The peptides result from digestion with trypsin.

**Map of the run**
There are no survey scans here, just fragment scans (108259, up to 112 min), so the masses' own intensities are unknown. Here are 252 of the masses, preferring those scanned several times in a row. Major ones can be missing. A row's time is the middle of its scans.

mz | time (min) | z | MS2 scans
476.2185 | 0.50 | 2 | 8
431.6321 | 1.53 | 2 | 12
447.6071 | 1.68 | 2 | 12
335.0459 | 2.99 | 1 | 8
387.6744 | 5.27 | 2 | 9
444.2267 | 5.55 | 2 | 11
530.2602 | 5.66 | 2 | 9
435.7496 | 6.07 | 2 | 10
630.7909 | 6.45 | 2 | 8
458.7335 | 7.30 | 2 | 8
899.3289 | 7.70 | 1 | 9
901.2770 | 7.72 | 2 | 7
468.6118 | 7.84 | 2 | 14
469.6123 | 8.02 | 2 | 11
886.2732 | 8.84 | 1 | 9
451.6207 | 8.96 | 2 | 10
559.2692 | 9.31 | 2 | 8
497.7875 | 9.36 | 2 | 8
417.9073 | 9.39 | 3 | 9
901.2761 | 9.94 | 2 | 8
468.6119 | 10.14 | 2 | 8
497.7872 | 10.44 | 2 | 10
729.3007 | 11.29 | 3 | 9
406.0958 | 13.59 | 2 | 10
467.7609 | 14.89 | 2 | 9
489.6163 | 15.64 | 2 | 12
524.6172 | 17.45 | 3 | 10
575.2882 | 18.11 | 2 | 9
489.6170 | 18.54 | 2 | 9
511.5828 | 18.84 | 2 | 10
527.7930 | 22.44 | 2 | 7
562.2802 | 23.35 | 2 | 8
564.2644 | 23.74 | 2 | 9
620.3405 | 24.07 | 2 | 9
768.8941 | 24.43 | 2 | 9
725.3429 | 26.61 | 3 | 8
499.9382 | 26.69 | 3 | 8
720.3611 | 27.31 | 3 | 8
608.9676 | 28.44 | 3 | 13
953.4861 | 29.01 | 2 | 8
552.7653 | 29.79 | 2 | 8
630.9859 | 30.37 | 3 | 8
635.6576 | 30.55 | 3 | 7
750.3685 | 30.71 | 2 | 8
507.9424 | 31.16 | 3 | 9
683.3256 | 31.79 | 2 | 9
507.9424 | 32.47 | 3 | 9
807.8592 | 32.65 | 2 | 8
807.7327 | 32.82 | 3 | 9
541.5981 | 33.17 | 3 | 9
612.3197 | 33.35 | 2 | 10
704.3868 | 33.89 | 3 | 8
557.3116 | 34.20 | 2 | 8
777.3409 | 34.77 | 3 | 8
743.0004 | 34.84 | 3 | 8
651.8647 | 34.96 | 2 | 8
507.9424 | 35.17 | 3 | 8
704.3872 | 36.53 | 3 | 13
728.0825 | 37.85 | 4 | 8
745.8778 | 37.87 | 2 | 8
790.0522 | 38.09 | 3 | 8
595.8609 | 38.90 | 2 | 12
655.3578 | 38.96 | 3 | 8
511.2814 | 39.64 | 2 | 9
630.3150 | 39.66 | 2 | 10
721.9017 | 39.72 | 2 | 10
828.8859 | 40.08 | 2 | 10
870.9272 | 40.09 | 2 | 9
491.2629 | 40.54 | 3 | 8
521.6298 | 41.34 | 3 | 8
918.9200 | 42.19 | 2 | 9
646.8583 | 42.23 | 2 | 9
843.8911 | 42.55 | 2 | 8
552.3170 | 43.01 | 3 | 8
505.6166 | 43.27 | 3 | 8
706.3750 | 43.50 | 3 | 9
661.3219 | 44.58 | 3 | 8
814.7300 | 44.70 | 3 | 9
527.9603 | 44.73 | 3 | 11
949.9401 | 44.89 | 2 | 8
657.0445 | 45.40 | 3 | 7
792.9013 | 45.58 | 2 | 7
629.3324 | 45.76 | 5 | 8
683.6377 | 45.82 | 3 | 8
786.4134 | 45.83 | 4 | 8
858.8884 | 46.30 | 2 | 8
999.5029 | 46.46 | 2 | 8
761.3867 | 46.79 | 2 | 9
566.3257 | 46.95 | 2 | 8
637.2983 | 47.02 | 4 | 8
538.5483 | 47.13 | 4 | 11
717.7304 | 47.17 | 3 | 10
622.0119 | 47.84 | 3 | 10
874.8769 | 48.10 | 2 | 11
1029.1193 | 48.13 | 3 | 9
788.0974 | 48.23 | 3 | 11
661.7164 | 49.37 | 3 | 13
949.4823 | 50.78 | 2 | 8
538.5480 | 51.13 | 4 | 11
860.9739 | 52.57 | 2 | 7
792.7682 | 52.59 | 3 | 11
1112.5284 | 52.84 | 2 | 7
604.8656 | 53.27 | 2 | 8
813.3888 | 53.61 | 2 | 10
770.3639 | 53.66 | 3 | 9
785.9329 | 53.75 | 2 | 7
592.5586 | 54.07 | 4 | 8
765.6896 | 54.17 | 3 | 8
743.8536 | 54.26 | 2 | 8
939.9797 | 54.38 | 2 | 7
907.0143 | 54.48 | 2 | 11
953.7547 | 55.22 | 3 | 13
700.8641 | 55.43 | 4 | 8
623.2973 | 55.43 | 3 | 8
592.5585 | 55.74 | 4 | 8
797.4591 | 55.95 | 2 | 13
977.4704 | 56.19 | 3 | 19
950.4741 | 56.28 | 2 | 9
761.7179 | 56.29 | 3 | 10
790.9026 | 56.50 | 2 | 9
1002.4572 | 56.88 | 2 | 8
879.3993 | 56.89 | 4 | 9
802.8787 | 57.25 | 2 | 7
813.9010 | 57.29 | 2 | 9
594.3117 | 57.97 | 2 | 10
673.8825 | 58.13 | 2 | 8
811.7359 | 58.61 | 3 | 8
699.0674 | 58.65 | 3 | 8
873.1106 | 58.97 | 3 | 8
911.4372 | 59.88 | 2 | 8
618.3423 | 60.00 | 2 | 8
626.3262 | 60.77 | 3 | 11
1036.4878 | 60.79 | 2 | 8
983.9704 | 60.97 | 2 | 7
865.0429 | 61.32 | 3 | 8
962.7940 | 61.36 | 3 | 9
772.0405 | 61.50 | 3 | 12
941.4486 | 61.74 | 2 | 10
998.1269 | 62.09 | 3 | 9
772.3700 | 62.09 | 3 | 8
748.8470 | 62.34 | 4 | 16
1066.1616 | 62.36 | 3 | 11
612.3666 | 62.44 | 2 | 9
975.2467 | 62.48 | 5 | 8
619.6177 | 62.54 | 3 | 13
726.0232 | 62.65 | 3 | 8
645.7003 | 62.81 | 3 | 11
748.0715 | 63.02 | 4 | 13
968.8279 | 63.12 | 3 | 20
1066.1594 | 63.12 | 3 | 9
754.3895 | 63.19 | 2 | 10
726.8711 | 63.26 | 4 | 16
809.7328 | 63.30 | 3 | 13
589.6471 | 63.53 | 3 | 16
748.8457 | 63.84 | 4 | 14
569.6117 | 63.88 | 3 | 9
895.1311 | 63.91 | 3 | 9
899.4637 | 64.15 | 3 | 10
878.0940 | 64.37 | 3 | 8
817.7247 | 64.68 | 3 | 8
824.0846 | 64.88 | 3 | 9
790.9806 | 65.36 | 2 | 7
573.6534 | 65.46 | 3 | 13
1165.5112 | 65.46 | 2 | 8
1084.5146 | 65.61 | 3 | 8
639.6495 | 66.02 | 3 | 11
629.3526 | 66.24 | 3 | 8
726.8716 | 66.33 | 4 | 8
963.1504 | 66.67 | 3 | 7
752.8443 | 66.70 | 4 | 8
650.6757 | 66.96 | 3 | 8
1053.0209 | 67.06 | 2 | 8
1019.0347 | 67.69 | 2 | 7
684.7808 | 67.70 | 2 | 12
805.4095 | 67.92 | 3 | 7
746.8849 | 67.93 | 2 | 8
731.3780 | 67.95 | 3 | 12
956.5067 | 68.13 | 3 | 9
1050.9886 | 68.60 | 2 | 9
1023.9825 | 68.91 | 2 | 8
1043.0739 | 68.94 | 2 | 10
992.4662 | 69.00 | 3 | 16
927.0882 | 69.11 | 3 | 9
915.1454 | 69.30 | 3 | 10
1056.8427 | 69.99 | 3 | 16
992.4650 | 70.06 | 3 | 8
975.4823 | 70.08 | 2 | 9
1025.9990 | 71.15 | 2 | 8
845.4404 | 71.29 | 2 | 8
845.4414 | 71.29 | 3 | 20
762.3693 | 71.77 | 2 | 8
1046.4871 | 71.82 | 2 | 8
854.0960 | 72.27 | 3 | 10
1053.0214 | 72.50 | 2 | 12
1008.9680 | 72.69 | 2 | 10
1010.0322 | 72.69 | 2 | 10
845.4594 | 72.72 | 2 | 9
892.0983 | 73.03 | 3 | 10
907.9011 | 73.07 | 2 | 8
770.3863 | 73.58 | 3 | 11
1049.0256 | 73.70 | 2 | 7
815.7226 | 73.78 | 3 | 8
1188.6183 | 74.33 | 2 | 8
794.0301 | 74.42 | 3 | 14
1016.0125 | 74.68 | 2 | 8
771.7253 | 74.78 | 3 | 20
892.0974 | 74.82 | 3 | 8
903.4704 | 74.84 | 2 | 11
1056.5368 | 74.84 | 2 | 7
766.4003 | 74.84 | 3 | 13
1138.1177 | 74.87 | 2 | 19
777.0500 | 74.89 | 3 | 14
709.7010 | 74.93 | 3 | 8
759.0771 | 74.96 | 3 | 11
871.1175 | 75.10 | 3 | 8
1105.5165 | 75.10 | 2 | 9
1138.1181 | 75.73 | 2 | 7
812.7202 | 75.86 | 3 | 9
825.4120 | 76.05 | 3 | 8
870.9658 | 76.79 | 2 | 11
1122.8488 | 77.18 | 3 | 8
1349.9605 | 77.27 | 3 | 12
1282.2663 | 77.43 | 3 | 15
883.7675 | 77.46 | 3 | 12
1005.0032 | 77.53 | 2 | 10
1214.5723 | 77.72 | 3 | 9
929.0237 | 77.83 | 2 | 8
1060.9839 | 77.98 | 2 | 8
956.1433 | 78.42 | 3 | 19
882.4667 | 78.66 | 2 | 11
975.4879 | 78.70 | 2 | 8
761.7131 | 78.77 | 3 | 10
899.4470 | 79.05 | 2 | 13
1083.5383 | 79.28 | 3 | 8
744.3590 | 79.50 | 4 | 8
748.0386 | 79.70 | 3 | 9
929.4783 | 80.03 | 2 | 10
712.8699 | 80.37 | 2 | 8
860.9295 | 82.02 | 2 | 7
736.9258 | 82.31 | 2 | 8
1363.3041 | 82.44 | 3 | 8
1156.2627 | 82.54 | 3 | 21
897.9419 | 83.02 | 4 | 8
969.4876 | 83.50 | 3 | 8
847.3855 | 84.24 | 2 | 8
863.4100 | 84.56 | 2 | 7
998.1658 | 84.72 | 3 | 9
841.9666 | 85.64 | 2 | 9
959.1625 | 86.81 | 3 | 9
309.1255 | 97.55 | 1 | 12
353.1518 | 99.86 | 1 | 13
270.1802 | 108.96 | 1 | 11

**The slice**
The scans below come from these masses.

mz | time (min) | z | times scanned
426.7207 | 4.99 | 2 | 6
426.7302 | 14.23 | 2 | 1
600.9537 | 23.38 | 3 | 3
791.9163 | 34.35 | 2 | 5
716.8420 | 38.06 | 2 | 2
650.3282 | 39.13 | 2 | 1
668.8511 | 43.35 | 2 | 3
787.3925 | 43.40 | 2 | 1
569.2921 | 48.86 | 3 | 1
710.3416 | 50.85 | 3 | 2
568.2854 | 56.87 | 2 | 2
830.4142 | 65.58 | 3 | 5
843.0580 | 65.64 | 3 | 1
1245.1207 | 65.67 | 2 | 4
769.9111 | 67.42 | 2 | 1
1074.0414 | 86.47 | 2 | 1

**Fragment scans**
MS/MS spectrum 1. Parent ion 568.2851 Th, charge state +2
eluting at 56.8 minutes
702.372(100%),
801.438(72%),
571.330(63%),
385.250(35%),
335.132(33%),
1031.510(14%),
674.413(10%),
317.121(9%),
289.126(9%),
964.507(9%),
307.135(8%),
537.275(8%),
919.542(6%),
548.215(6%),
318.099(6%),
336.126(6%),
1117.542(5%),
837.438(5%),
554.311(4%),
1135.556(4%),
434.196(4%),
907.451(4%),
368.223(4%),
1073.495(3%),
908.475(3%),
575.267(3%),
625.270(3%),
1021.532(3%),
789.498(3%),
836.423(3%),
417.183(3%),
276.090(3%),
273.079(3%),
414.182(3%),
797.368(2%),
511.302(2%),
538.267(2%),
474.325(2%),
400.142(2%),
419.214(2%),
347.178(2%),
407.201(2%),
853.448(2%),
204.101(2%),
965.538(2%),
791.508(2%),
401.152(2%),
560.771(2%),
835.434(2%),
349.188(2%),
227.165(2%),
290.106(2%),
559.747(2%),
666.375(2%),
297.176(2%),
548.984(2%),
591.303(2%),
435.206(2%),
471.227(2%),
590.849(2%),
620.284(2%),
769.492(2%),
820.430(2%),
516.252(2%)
Matches:
- NGYVMWPLR (firm, 99%)
Fragment assignments:
- 307.14: a3
- 317.12: b3-H2O
- 318.10: b3-NH3
- 335.13: b3
- 368.22: y3-NH3
- 385.25: y3
- 417.18: b4-NH3
- 434.20: b4
- 548.22: b5-NH3
- 554.31: y4-NH3
- 571.33: y4
- 702.37: y5
- 801.44: y6
- 964.51: y7
- 1021.53: y8
- 1135.56: p

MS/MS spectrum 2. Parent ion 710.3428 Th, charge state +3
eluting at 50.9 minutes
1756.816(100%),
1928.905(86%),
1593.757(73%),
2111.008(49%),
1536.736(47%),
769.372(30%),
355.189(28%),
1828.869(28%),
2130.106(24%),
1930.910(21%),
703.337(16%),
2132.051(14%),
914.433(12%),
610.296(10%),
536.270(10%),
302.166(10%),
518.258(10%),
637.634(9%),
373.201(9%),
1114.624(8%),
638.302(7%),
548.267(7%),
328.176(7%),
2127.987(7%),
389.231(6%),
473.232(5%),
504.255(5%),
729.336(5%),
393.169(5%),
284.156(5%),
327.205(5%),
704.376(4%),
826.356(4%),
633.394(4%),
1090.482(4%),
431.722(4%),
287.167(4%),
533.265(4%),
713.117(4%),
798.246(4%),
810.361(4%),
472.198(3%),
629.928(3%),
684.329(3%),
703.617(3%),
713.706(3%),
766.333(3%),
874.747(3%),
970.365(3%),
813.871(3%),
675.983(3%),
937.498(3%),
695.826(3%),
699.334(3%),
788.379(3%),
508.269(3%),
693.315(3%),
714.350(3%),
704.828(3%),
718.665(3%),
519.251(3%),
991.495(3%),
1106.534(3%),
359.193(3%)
Matches:
- SLTAYGPGYIDEETKDLEK (firm, 99%)
Fragment assignments:
- 284.16: b3-H2O
- 302.17: b3
- 359.19: internal ETK
- 373.20: b4
- 431.72: y7^2
- 518.26: b5-H2O
- 536.27: b5
- 610.30: y10^2
- 788.38: y14-H2O^2
- 914.43: y16^2
- 991.50: y8
- 1106.53: y9
- 1536.74: y13
- 1593.76: y14
- 1756.82: y15
- 1928.91: y17

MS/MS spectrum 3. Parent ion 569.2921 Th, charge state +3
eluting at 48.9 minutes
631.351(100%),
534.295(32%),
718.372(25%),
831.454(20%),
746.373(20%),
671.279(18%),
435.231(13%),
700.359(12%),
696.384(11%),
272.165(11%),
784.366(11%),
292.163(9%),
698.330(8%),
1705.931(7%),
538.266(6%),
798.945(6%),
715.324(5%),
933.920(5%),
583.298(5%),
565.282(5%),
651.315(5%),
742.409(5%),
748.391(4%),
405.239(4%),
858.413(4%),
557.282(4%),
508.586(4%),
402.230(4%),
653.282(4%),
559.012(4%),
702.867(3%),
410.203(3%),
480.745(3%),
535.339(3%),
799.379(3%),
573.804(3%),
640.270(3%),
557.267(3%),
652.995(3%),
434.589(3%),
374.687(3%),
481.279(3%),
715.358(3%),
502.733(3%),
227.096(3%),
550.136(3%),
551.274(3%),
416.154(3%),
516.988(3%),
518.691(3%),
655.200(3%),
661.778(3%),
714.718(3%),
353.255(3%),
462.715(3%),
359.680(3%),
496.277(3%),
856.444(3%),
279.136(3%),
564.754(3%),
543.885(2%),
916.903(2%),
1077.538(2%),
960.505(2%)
Matches:
- YKLPESLEDPVYPR (firm, 99%)
Fragment assignments:
- 272.17: y2
- 292.16: b2
- 405.24: b3
- 435.23: y3
- 480.75: b8^2
- 534.30: y4
- 538.27: b9^2
- 631.35: b5
- 651.32: y11^2
- 671.28: internal PESLED
- 700.36: b6-H2O
- 718.37: b6
- 746.37: y6
- 831.45: b7
- 960.51: b8

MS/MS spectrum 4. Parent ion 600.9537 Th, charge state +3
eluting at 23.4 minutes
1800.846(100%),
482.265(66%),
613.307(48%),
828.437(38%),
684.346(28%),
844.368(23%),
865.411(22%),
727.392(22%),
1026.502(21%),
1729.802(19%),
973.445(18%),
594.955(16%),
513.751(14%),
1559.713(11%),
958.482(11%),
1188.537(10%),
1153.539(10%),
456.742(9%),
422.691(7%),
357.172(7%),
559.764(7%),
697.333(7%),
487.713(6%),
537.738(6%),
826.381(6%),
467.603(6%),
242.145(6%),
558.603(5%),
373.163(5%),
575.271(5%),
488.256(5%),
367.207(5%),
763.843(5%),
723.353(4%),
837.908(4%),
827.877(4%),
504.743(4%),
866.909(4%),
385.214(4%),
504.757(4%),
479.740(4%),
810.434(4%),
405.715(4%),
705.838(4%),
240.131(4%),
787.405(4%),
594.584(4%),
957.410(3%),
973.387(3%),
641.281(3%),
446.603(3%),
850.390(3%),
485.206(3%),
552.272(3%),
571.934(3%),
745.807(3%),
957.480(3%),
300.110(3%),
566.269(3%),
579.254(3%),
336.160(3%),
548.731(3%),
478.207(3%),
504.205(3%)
Matches:
- AGLDKEITEC[Carbamidomethyl]AMPTHK (firm, 99%)
Fragment assignments:
- 242.15: b3
- 357.17: b4
- 367.21: y3-H2O
- 385.21: y3
- 405.72: b8-H2O^2
- 422.69: y7^2
- 478.21: y8-H2O^2
- 482.27: y4
- 504.21: internal ITEC[Carbamidomethyl]
- 537.74: y9^2
- 594.96: p-H2O^3
- 613.31: y5
- 684.35: y6
- 727.39: b7
- 810.43: b8-H2O
- 826.38: y7-H2O
- 827.88: b15^2
- 828.44: b8
- 844.37: y7
- 865.41: y15^2
- 957.48: b9
- 1188.54: b11
- 1559.71: y13
- 1729.80: y15
- 1800.85: p

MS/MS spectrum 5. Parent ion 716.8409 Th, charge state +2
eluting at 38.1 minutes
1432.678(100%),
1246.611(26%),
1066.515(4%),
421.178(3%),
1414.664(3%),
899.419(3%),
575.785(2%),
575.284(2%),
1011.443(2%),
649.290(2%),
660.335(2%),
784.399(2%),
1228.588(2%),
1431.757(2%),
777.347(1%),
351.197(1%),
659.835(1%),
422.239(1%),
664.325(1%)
Matches:
- DAPHLDGAYAAFGK (firm, 99%)
Fragment assignments:
- 351.20: y3
- 421.18: b4
- 422.24: y4
- 575.28: y11^2
- 575.79: y11^2 M+1
- 649.29: b6
- 777.35: b8
- 784.40: y8
- 899.42: y9
- 1011.44: b10
- 1228.59: y12-H2O
- 1246.61: y12
- 1432.68: p

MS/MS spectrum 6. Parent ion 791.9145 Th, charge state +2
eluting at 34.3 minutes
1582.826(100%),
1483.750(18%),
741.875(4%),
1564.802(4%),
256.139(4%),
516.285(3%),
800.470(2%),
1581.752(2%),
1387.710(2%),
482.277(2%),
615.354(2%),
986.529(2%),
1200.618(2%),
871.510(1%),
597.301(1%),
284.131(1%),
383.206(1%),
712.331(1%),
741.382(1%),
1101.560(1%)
Matches:
- VPWVDDKGQVQVNV (good, 90%)
Fragment assignments:
- 383.21: b3
- 482.28: b4
- 597.30: b5
- 712.33: b6
- 871.51: y8
- 986.53: y9
- 1101.56: y10
- 1200.62: y11
- 1483.75: y13
- 1582.83: p

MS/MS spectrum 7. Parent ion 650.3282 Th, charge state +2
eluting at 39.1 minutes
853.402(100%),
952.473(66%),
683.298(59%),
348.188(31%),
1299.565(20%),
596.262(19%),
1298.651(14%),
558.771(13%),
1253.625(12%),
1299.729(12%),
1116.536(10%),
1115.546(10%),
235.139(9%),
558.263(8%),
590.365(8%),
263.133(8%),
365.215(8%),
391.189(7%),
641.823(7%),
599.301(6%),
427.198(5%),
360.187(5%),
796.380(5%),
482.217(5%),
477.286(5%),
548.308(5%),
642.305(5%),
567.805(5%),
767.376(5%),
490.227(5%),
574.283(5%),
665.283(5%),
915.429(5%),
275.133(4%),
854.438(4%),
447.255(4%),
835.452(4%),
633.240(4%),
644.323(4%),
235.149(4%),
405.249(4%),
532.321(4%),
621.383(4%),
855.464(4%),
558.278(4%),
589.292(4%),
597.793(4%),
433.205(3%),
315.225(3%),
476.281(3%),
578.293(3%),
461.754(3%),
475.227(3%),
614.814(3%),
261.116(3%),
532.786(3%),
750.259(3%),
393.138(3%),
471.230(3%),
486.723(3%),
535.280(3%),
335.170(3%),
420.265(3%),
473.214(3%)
Matches:
- ALYVGLSNYDGK (firm, 99%)
Fragment assignments:
- 348.19: b3
- 393.14: internal NYD
- 427.20: y8^2
- 447.26: b4
- 482.22: y4
- 558.28: y10^2
- 596.26: y5
- 614.81: y11^2
- 641.82: p-NH3^2
- 665.28: y6-H2O
- 683.30: y6
- 796.38: y7
- 853.40: y8
- 952.47: y9
- 1115.55: y10

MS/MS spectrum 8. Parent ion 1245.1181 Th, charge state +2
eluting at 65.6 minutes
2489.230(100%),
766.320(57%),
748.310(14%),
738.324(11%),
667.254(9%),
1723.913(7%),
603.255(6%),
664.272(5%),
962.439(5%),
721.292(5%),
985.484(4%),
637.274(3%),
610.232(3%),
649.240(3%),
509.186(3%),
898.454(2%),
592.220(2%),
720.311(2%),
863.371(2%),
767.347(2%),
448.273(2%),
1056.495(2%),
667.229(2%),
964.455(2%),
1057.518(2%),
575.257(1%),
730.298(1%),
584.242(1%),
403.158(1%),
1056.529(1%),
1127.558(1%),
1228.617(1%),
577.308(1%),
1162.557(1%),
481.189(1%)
Matches:
- YTDETGVPVTVVTAASGTYESTLK (firm, 99%)
Fragment assignments:
- 448.27: y4
- 481.19: a4
- 509.19: b4
- 592.22: b5-H2O
- 610.23: b5
- 649.24: b6-H2O
- 667.25: b6
- 738.32: a7
- 748.31: b7-H2O
- 766.32: b7
- 863.37: b8
- 898.45: y8
- 962.44: b9
- 985.48: y9
- 1056.53: y10
- 1127.56: y11
- 1162.56: b11
- 1228.62: y12
- 1723.91: y17
- 2489.23: p

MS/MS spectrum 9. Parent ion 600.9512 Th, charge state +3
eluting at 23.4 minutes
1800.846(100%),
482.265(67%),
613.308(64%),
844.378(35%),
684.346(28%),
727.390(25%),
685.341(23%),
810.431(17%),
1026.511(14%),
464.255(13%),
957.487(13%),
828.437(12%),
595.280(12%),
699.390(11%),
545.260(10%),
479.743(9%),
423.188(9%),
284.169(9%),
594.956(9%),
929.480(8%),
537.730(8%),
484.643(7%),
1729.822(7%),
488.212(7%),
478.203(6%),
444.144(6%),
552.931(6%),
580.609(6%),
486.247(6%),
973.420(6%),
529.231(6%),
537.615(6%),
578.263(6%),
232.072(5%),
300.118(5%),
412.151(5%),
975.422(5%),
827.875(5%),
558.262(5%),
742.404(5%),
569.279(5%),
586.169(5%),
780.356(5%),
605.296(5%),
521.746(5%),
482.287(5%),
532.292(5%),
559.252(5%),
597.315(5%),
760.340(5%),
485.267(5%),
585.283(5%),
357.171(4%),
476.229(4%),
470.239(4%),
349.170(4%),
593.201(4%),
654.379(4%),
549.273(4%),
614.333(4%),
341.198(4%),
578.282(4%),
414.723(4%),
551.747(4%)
The same precursor as scan 4 and at about the same time. Shared peaks include that scan's b9, b15^2, y4, y5, y6, y7, y9^2 and y15.
Matches:
- AGLDKEITEC[Carbamidomethyl]AMPTHK (firm, 99%)
Fragment assignments:
- 232.07: internal C[Carbamidomethyl]A
- 284.17: y2
- 357.17: b4
- 414.72: b8^2
- 464.26: y4-H2O
- 470.24: b9-H2O^2
- 478.20: y8-H2O^2
- 482.27: y4
- 485.27: b5
- 529.23: y9-NH3^2
- 537.73: y9^2
- 559.25: b10^2
- 585.28: y10-H2O^2
- 594.96: p-H2O^3
- 595.28: p-NH3^3
- 613.31: y5
- 684.35: y6
- 727.39: b7
- 780.36: y13^2
- 810.43: b8-H2O
- 827.88: b15^2
- 828.44: b8
- 844.38: y7
- 929.48: a9
- 957.49: b9
- 973.42: y8
- 1729.82: y15
- 1800.85: p

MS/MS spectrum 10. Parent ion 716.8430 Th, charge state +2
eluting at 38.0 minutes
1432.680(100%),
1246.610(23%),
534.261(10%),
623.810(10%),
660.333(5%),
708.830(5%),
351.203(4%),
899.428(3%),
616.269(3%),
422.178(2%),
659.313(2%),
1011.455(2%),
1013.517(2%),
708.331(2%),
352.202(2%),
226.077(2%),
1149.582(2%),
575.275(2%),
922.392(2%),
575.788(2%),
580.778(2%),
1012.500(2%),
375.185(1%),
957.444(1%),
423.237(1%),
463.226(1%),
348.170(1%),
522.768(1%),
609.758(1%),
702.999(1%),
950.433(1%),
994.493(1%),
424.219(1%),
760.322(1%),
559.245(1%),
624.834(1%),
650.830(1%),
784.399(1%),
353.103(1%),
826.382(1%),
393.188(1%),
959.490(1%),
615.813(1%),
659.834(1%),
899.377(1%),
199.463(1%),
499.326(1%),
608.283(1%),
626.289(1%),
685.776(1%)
Same precursor as scan 5 and at about the same time. The peaks in common include scan 5's b10, y3, y8, y9 and y12.
Matches:
- DAPHLDGAYAAFGK (firm, 99%)
Fragment assignments:
- 351.20: y3
- 463.23: internal PHLD
- 534.26: b5
- 623.81: y12^2
- 650.83: y13-NH3^2
- 708.33: p-NH3^2
- 784.40: y8
- 899.43: y9
- 922.39: b9-H2O
- 994.49: y10-H2O
- 1011.46: b10
- 1012.50: y10
- 1149.58: y11
- 1246.61: y12
- 1432.68: p

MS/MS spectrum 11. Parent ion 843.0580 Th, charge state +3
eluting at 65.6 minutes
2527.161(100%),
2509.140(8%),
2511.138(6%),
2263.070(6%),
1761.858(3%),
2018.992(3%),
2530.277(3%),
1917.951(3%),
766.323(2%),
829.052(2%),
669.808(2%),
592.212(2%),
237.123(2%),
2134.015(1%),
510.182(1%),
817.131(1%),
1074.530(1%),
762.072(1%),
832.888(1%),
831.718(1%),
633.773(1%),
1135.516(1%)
Matches:
- YTDETGVPVTVVTAASGTYESTLK plus a calcium ion in place of two protons (+37.947 Da), site not determined (tentative, 40%)
- anything else (tentative, 60%)
Fragment assignments:
- 237.12: a2
- 633.77: y12^2
- 766.32: b7
- 1074.53: y21^2
- 1761.86: y17
- 1917.95: y19
- 2018.99: y20
- 2263.07: y22
- 2527.16: p

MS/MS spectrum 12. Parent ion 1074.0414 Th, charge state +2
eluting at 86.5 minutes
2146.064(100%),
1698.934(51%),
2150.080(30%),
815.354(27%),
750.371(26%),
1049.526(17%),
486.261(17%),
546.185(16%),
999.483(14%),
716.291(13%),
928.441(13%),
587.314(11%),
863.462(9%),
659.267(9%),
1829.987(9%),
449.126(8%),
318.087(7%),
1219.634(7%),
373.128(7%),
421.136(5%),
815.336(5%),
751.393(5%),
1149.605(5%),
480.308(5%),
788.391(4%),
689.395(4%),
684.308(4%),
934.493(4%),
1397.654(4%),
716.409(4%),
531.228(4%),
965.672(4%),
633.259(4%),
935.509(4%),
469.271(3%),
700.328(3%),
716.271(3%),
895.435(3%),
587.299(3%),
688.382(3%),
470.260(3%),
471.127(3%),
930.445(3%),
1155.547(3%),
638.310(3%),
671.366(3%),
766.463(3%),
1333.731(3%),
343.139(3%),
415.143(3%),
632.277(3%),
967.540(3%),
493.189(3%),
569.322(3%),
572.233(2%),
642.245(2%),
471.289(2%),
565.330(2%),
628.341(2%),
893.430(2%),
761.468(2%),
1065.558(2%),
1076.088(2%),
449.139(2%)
Matches:
- SDDMPIGVLAVDAIYTPVDR (firm, 99%)
Fragment assignments:
- 318.09: b3
- 421.14: a4
- 449.14: b4
- 486.26: y4
- 546.19: b5
- 587.31: y5
- 659.27: b6
- 716.29: b7
- 716.41: y13^2
- 750.37: y6
- 815.35: b8
- 863.46: y7
- 928.44: b9
- 934.49: y8
- 999.48: b10
- 1049.53: y9
- 1219.63: y11
- 1698.93: y16
- 1829.99: y17

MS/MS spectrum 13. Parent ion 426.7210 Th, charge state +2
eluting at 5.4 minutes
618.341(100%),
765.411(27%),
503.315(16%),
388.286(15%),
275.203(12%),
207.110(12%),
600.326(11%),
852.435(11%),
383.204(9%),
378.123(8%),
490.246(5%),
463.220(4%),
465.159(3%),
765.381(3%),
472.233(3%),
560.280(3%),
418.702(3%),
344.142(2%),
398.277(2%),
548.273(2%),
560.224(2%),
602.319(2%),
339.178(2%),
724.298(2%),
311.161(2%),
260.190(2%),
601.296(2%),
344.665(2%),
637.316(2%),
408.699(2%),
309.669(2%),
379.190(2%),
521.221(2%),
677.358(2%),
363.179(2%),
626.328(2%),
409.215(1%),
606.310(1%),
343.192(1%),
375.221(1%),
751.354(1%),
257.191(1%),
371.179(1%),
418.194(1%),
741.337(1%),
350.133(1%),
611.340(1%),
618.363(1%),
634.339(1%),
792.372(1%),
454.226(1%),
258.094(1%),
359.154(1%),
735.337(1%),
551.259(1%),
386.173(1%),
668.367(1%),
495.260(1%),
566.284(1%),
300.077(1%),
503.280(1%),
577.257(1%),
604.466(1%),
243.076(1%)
Matches:
- SFDDLKK (good, 90%)
- SFDDIKK (speculative, 10%)
Leucine and isoleucine cannot be told apart here.
Fragment assignments, assuming the first:
- 207.11: a2
- 275.20: y2
- 309.67: y5^2
- 344.14: internal DDL
- 344.67: b6-H2O^2
- 350.13: b3
- 383.20: y6^2
- 388.29: y3
- 465.16: b4
- 472.23: internal DDLK
- 503.32: y4
- 560.22: b5-H2O
- 600.33: y5-H2O
- 618.34: y5
- 765.41: y6
- 852.44: p

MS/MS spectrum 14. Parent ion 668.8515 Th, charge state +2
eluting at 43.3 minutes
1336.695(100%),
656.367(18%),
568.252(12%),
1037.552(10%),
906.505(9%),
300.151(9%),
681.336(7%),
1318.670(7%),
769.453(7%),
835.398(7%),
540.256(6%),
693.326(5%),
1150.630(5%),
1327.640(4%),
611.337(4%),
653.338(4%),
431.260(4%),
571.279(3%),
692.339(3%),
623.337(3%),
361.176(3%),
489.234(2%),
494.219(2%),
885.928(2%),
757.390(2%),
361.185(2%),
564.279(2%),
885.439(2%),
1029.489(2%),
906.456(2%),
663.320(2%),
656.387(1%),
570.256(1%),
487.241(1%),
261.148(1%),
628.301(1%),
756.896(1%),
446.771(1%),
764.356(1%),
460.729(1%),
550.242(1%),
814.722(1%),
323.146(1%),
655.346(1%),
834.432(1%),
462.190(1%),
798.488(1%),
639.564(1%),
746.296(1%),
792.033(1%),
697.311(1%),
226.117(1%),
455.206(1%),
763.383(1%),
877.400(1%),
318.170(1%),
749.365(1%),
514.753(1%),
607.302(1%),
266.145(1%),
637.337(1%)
Matches:
- DAIMHLPQLGNK (firm, 99%)
Fragment assignments:
- 300.15: b3
- 318.17: y3
- 431.26: y4
- 540.26: a5
- 550.24: b5-H2O
- 568.25: b5
- 611.34: y11^2
- 653.34: a6
- 656.37: y6
- 663.32: b6-H2O
- 681.34: b6
- 769.45: y7
- 906.46: b8
- 906.51: y8
- 1037.55: y9
- 1150.63: y10
- 1336.70: p

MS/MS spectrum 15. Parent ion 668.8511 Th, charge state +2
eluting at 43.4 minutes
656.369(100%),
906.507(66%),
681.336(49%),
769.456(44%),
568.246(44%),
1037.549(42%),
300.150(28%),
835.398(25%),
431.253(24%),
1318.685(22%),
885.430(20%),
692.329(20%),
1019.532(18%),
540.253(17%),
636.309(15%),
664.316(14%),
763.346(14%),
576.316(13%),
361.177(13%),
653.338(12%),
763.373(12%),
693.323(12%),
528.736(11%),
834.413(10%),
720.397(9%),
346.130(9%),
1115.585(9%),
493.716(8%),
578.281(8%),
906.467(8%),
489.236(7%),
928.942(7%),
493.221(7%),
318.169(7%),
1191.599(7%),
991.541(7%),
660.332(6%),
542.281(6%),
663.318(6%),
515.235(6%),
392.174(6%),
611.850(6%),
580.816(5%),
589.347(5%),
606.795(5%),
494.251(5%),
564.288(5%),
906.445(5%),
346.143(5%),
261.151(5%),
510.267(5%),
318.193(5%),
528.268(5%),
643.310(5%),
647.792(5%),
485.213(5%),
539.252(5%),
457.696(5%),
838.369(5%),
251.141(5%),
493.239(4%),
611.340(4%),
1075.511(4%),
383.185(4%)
The same precursor as scan 14 and at about the same time. The peaks in common include scan 14's b8, y3, y4, y6, y7, y8, y9 and y11^2.
Matches:
- DAIMHLPQLGNK (firm, 99%)
Fragment assignments:
- 261.15: y2
- 300.15: b3
- 318.17: y3
- 431.25: y4
- 510.27: b9^2
- 540.25: a5
- 542.28: y5-NH3
- 568.25: b5
- 611.34: y11^2
- 653.34: a6
- 656.37: y6
- 660.33: p-NH3^2
- 663.32: b6-H2O
- 681.34: b6
- 769.46: y7
- 906.45: b8
- 906.51: y8
- 1019.53: b9
- 1037.55: y9

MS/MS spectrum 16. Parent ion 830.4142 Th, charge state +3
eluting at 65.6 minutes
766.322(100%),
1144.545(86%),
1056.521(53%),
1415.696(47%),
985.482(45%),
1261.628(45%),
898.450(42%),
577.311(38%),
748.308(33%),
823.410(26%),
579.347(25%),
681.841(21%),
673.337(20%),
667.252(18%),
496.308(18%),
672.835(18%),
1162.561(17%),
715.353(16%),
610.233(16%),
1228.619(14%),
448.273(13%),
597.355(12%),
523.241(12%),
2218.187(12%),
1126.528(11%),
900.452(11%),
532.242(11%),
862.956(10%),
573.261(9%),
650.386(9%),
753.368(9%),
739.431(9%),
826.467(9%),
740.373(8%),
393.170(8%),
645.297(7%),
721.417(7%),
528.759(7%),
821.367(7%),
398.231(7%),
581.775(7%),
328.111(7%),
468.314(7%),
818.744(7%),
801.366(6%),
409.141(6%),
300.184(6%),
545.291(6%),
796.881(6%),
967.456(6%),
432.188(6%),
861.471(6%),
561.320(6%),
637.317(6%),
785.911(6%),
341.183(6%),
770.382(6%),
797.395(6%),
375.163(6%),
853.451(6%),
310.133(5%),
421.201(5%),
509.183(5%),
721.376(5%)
Same neutral mass as scan 8, in a different charge state and at about the same time. Recurring here: scan 8's b6, b7, b11, y4, y8, y9, y10 and y12.
Matches:
- YTDETGVPVTVVTAASGTYESTLK (firm, 99%)
Fragment assignments:
- 448.27: y4
- 496.31: internal PVTVV
- 509.18: b4
- 528.76: y10^2
- 577.31: y5
- 597.36: internal PVTVVT
- 610.23: b5
- 667.25: b6
- 740.37: y6
- 748.31: b7-H2O
- 766.32: b7
- 823.41: y7-H2O
- 853.45: y17-H2O^2
- 898.45: y8
- 967.46: y9-H2O
- 985.48: y9
- 1056.52: y10
- 1144.55: b11-H2O
- 1162.56: b11
- 1228.62: y12
- 1261.63: b12
- 1415.70: b14-H2O

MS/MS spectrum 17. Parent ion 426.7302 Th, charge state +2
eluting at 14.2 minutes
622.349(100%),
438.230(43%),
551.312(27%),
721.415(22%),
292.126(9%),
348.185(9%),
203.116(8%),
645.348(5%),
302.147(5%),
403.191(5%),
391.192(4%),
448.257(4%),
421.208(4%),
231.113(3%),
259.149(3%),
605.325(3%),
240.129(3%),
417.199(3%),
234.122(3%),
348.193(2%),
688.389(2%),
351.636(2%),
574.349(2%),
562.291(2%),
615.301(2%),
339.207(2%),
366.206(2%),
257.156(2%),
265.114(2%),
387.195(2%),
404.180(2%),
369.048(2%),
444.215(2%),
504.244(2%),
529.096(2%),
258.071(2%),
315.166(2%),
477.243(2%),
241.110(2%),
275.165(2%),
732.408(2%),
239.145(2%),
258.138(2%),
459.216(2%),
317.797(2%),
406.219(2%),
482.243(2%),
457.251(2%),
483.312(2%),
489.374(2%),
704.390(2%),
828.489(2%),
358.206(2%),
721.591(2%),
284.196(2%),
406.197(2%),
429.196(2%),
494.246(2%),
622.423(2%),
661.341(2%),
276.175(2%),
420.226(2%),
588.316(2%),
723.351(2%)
Matches:
- MVAIYQK (good, 90%)
Fragment assignments:
- 203.12: a2
- 231.11: b2
- 257.16: y2-H2O
- 275.17: y2
- 292.13: internal YQ
- 302.15: b3
- 348.19: internal AIY
- 421.21: y3-NH3
- 438.23: y3
- 551.31: y4
- 605.33: y5-NH3
- 622.35: y5
- 704.39: y6-NH3
- 721.42: y6

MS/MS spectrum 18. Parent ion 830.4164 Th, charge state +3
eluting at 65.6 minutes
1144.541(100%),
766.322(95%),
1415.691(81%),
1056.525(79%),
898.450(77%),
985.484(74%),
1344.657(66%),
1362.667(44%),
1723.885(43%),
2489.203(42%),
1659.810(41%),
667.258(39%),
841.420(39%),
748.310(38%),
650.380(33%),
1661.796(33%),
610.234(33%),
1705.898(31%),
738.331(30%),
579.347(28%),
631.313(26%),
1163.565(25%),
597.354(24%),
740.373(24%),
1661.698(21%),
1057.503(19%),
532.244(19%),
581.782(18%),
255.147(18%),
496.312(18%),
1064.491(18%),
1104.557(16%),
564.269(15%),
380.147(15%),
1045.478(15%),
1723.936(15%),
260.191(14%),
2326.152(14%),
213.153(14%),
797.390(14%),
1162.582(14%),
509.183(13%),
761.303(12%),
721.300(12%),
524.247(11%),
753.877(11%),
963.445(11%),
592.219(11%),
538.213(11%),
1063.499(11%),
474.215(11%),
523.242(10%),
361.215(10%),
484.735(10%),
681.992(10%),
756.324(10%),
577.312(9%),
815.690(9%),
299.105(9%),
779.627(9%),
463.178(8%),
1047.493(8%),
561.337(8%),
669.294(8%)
The same neutral mass as scan 8, at another charge and at about the same time. Shared peaks include scan 8's b5, b6, b7, b11, y8, y9, y10 and y17.
Matches:
- YTDETGVPVTVVTAASGTYESTLK (firm, 99%)
Fragment assignments:
- 380.15: b3
- 484.74: y9-NH3^2
- 496.31: internal PVTVV
- 509.18: b4
- 577.31: y5
- 592.22: b5-H2O
- 610.23: b5
- 667.26: b6
- 738.33: a7
- 740.37: y6
- 748.31: b7-H2O
- 766.32: b7
- 841.42: y7
- 898.45: y8
- 985.48: y9
- 1045.48: b10-H2O
- 1056.53: y10
- 1063.50: b10
- 1104.56: y22-NH3^2
- 1144.54: b11-H2O
- 1162.58: b11
- 1163.57: y23^2
- 1344.66: b13-H2O
- 1362.67: b13
- 1415.69: b14-H2O
- 1705.90: y17-H2O
- 1723.94: y17
- 2326.15: y23

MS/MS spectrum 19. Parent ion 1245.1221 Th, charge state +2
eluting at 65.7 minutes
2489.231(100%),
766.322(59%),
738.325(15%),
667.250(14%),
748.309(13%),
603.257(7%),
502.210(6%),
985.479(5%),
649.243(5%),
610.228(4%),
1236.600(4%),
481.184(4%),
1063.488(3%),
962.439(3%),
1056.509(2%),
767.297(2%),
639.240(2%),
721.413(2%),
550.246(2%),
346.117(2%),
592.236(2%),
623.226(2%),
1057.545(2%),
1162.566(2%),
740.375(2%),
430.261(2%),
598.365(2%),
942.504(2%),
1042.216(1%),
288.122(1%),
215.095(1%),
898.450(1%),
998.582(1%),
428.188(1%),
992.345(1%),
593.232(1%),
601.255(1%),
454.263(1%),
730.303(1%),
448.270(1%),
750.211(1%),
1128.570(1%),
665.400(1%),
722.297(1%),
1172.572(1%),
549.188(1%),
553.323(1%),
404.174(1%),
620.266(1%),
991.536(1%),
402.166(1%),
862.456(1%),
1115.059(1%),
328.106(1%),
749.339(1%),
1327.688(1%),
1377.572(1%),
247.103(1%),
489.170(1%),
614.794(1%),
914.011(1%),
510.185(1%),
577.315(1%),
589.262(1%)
Same neutral mass as scan 18, in a different charge state and at about the same time. The peaks in common include scan 18's b7, b10, b11, y5, y6, y8, y9 and y10.
Matches:
- YTDETGVPVTVVTAASGTYESTLK (firm, 99%)
Fragment assignments:
- 247.10: b2-H2O
- 430.26: y4-H2O
- 448.27: y4
- 577.32: y5
- 610.23: b5
- 614.79: y12^2
- 649.24: b6-H2O
- 667.25: b6
- 738.33: a7
- 740.38: y6
- 748.31: b7-H2O
- 766.32: b7
- 862.46: y17^2
- 898.45: y8
- 962.44: b9
- 985.48: y9
- 1056.51: y10
- 1063.49: b10
- 1162.57: b11
- 1236.60: p-NH3^2
- 1327.69: y13

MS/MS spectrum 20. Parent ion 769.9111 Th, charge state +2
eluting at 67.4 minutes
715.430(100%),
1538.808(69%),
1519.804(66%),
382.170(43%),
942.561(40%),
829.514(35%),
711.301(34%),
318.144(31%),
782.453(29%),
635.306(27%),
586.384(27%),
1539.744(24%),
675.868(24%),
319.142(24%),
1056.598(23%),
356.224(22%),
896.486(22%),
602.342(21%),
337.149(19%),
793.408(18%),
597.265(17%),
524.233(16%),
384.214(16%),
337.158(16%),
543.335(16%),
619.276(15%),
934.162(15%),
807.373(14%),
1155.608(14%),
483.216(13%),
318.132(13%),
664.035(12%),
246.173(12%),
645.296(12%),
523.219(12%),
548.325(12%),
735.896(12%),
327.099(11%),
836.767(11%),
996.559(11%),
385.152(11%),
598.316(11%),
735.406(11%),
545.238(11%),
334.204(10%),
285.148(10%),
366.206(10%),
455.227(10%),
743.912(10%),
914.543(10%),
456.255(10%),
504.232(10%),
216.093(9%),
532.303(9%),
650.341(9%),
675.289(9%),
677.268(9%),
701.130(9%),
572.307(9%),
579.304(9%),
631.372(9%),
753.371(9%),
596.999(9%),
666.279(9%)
Matches:
- STFFNNIELQVVK (firm, 99%)
Fragment assignments:
- 318.14: b3-H2O
- 455.23: a4
- 483.22: b4
- 586.38: y5
- 597.27: b5
- 602.34: y10^2
- 675.87: y11^2
- 711.30: b6
- 715.43: y6
- 807.37: b7-NH3
- 942.56: y8
- 1056.60: y9
- 1538.81: p

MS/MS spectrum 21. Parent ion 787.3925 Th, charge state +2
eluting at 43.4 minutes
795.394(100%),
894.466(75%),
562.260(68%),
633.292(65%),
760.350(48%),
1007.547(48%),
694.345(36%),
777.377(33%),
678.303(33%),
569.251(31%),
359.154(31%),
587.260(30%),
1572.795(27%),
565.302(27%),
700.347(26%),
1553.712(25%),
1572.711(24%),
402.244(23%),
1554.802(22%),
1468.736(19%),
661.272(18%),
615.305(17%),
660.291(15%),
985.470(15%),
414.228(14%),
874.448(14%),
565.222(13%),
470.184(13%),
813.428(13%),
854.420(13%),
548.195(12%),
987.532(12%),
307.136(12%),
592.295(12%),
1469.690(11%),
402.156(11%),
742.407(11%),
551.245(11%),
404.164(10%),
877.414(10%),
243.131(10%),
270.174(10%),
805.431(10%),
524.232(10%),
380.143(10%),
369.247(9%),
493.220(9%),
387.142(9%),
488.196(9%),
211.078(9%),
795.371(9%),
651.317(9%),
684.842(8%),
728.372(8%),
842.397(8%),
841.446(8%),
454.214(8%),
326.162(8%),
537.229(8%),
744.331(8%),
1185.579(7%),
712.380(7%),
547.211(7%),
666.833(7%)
Matches:
- ELTQDLLQAPSAC[Carbamidomethyl]K (good, 90%)
Fragment assignments:
- 243.13: b2
- 307.14: y2
- 326.16: b3-H2O
- 562.26: y5
- 569.25: b5-H2O
- 587.26: b5
- 633.29: y6
- 700.35: b6
- 744.33: y7-NH3
- 813.43: b7
- 874.45: y8
- 987.53: y9

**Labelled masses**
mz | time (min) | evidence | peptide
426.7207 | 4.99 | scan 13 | SFDDLKK
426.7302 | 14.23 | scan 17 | MVAIYQK
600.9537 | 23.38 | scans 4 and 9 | AGLDKEITEC[Carbamidomethyl]AMPTHK
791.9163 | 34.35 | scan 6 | VPWVDDKGQVQVNV
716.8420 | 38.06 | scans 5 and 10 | DAPHLDGAYAAFGK
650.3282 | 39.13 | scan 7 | ALYVGLSNYDGK
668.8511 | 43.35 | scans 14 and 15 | DAIMHLPQLGNK
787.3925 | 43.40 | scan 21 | ELTQDLLQAPSAC[Carbamidomethyl]K
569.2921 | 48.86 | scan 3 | YKLPESLEDPVYPR
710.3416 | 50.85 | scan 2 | SLTAYGPGYIDEETKDLEK
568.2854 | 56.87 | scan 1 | NGYVMWPLR
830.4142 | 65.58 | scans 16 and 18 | YTDETGVPVTVVTAASGTYESTLK
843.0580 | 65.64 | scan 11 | YTDETGVPVTVVTAASGTYESTLK plus a calcium ion in place of two protons (+37.947 Da), site not determined (only a guess)
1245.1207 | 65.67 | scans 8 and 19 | YTDETGVPVTVVTAASGTYESTLK
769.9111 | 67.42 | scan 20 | STFFNNIELQVVK
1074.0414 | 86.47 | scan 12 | SDDMPIGVLAVDAIYTPVDR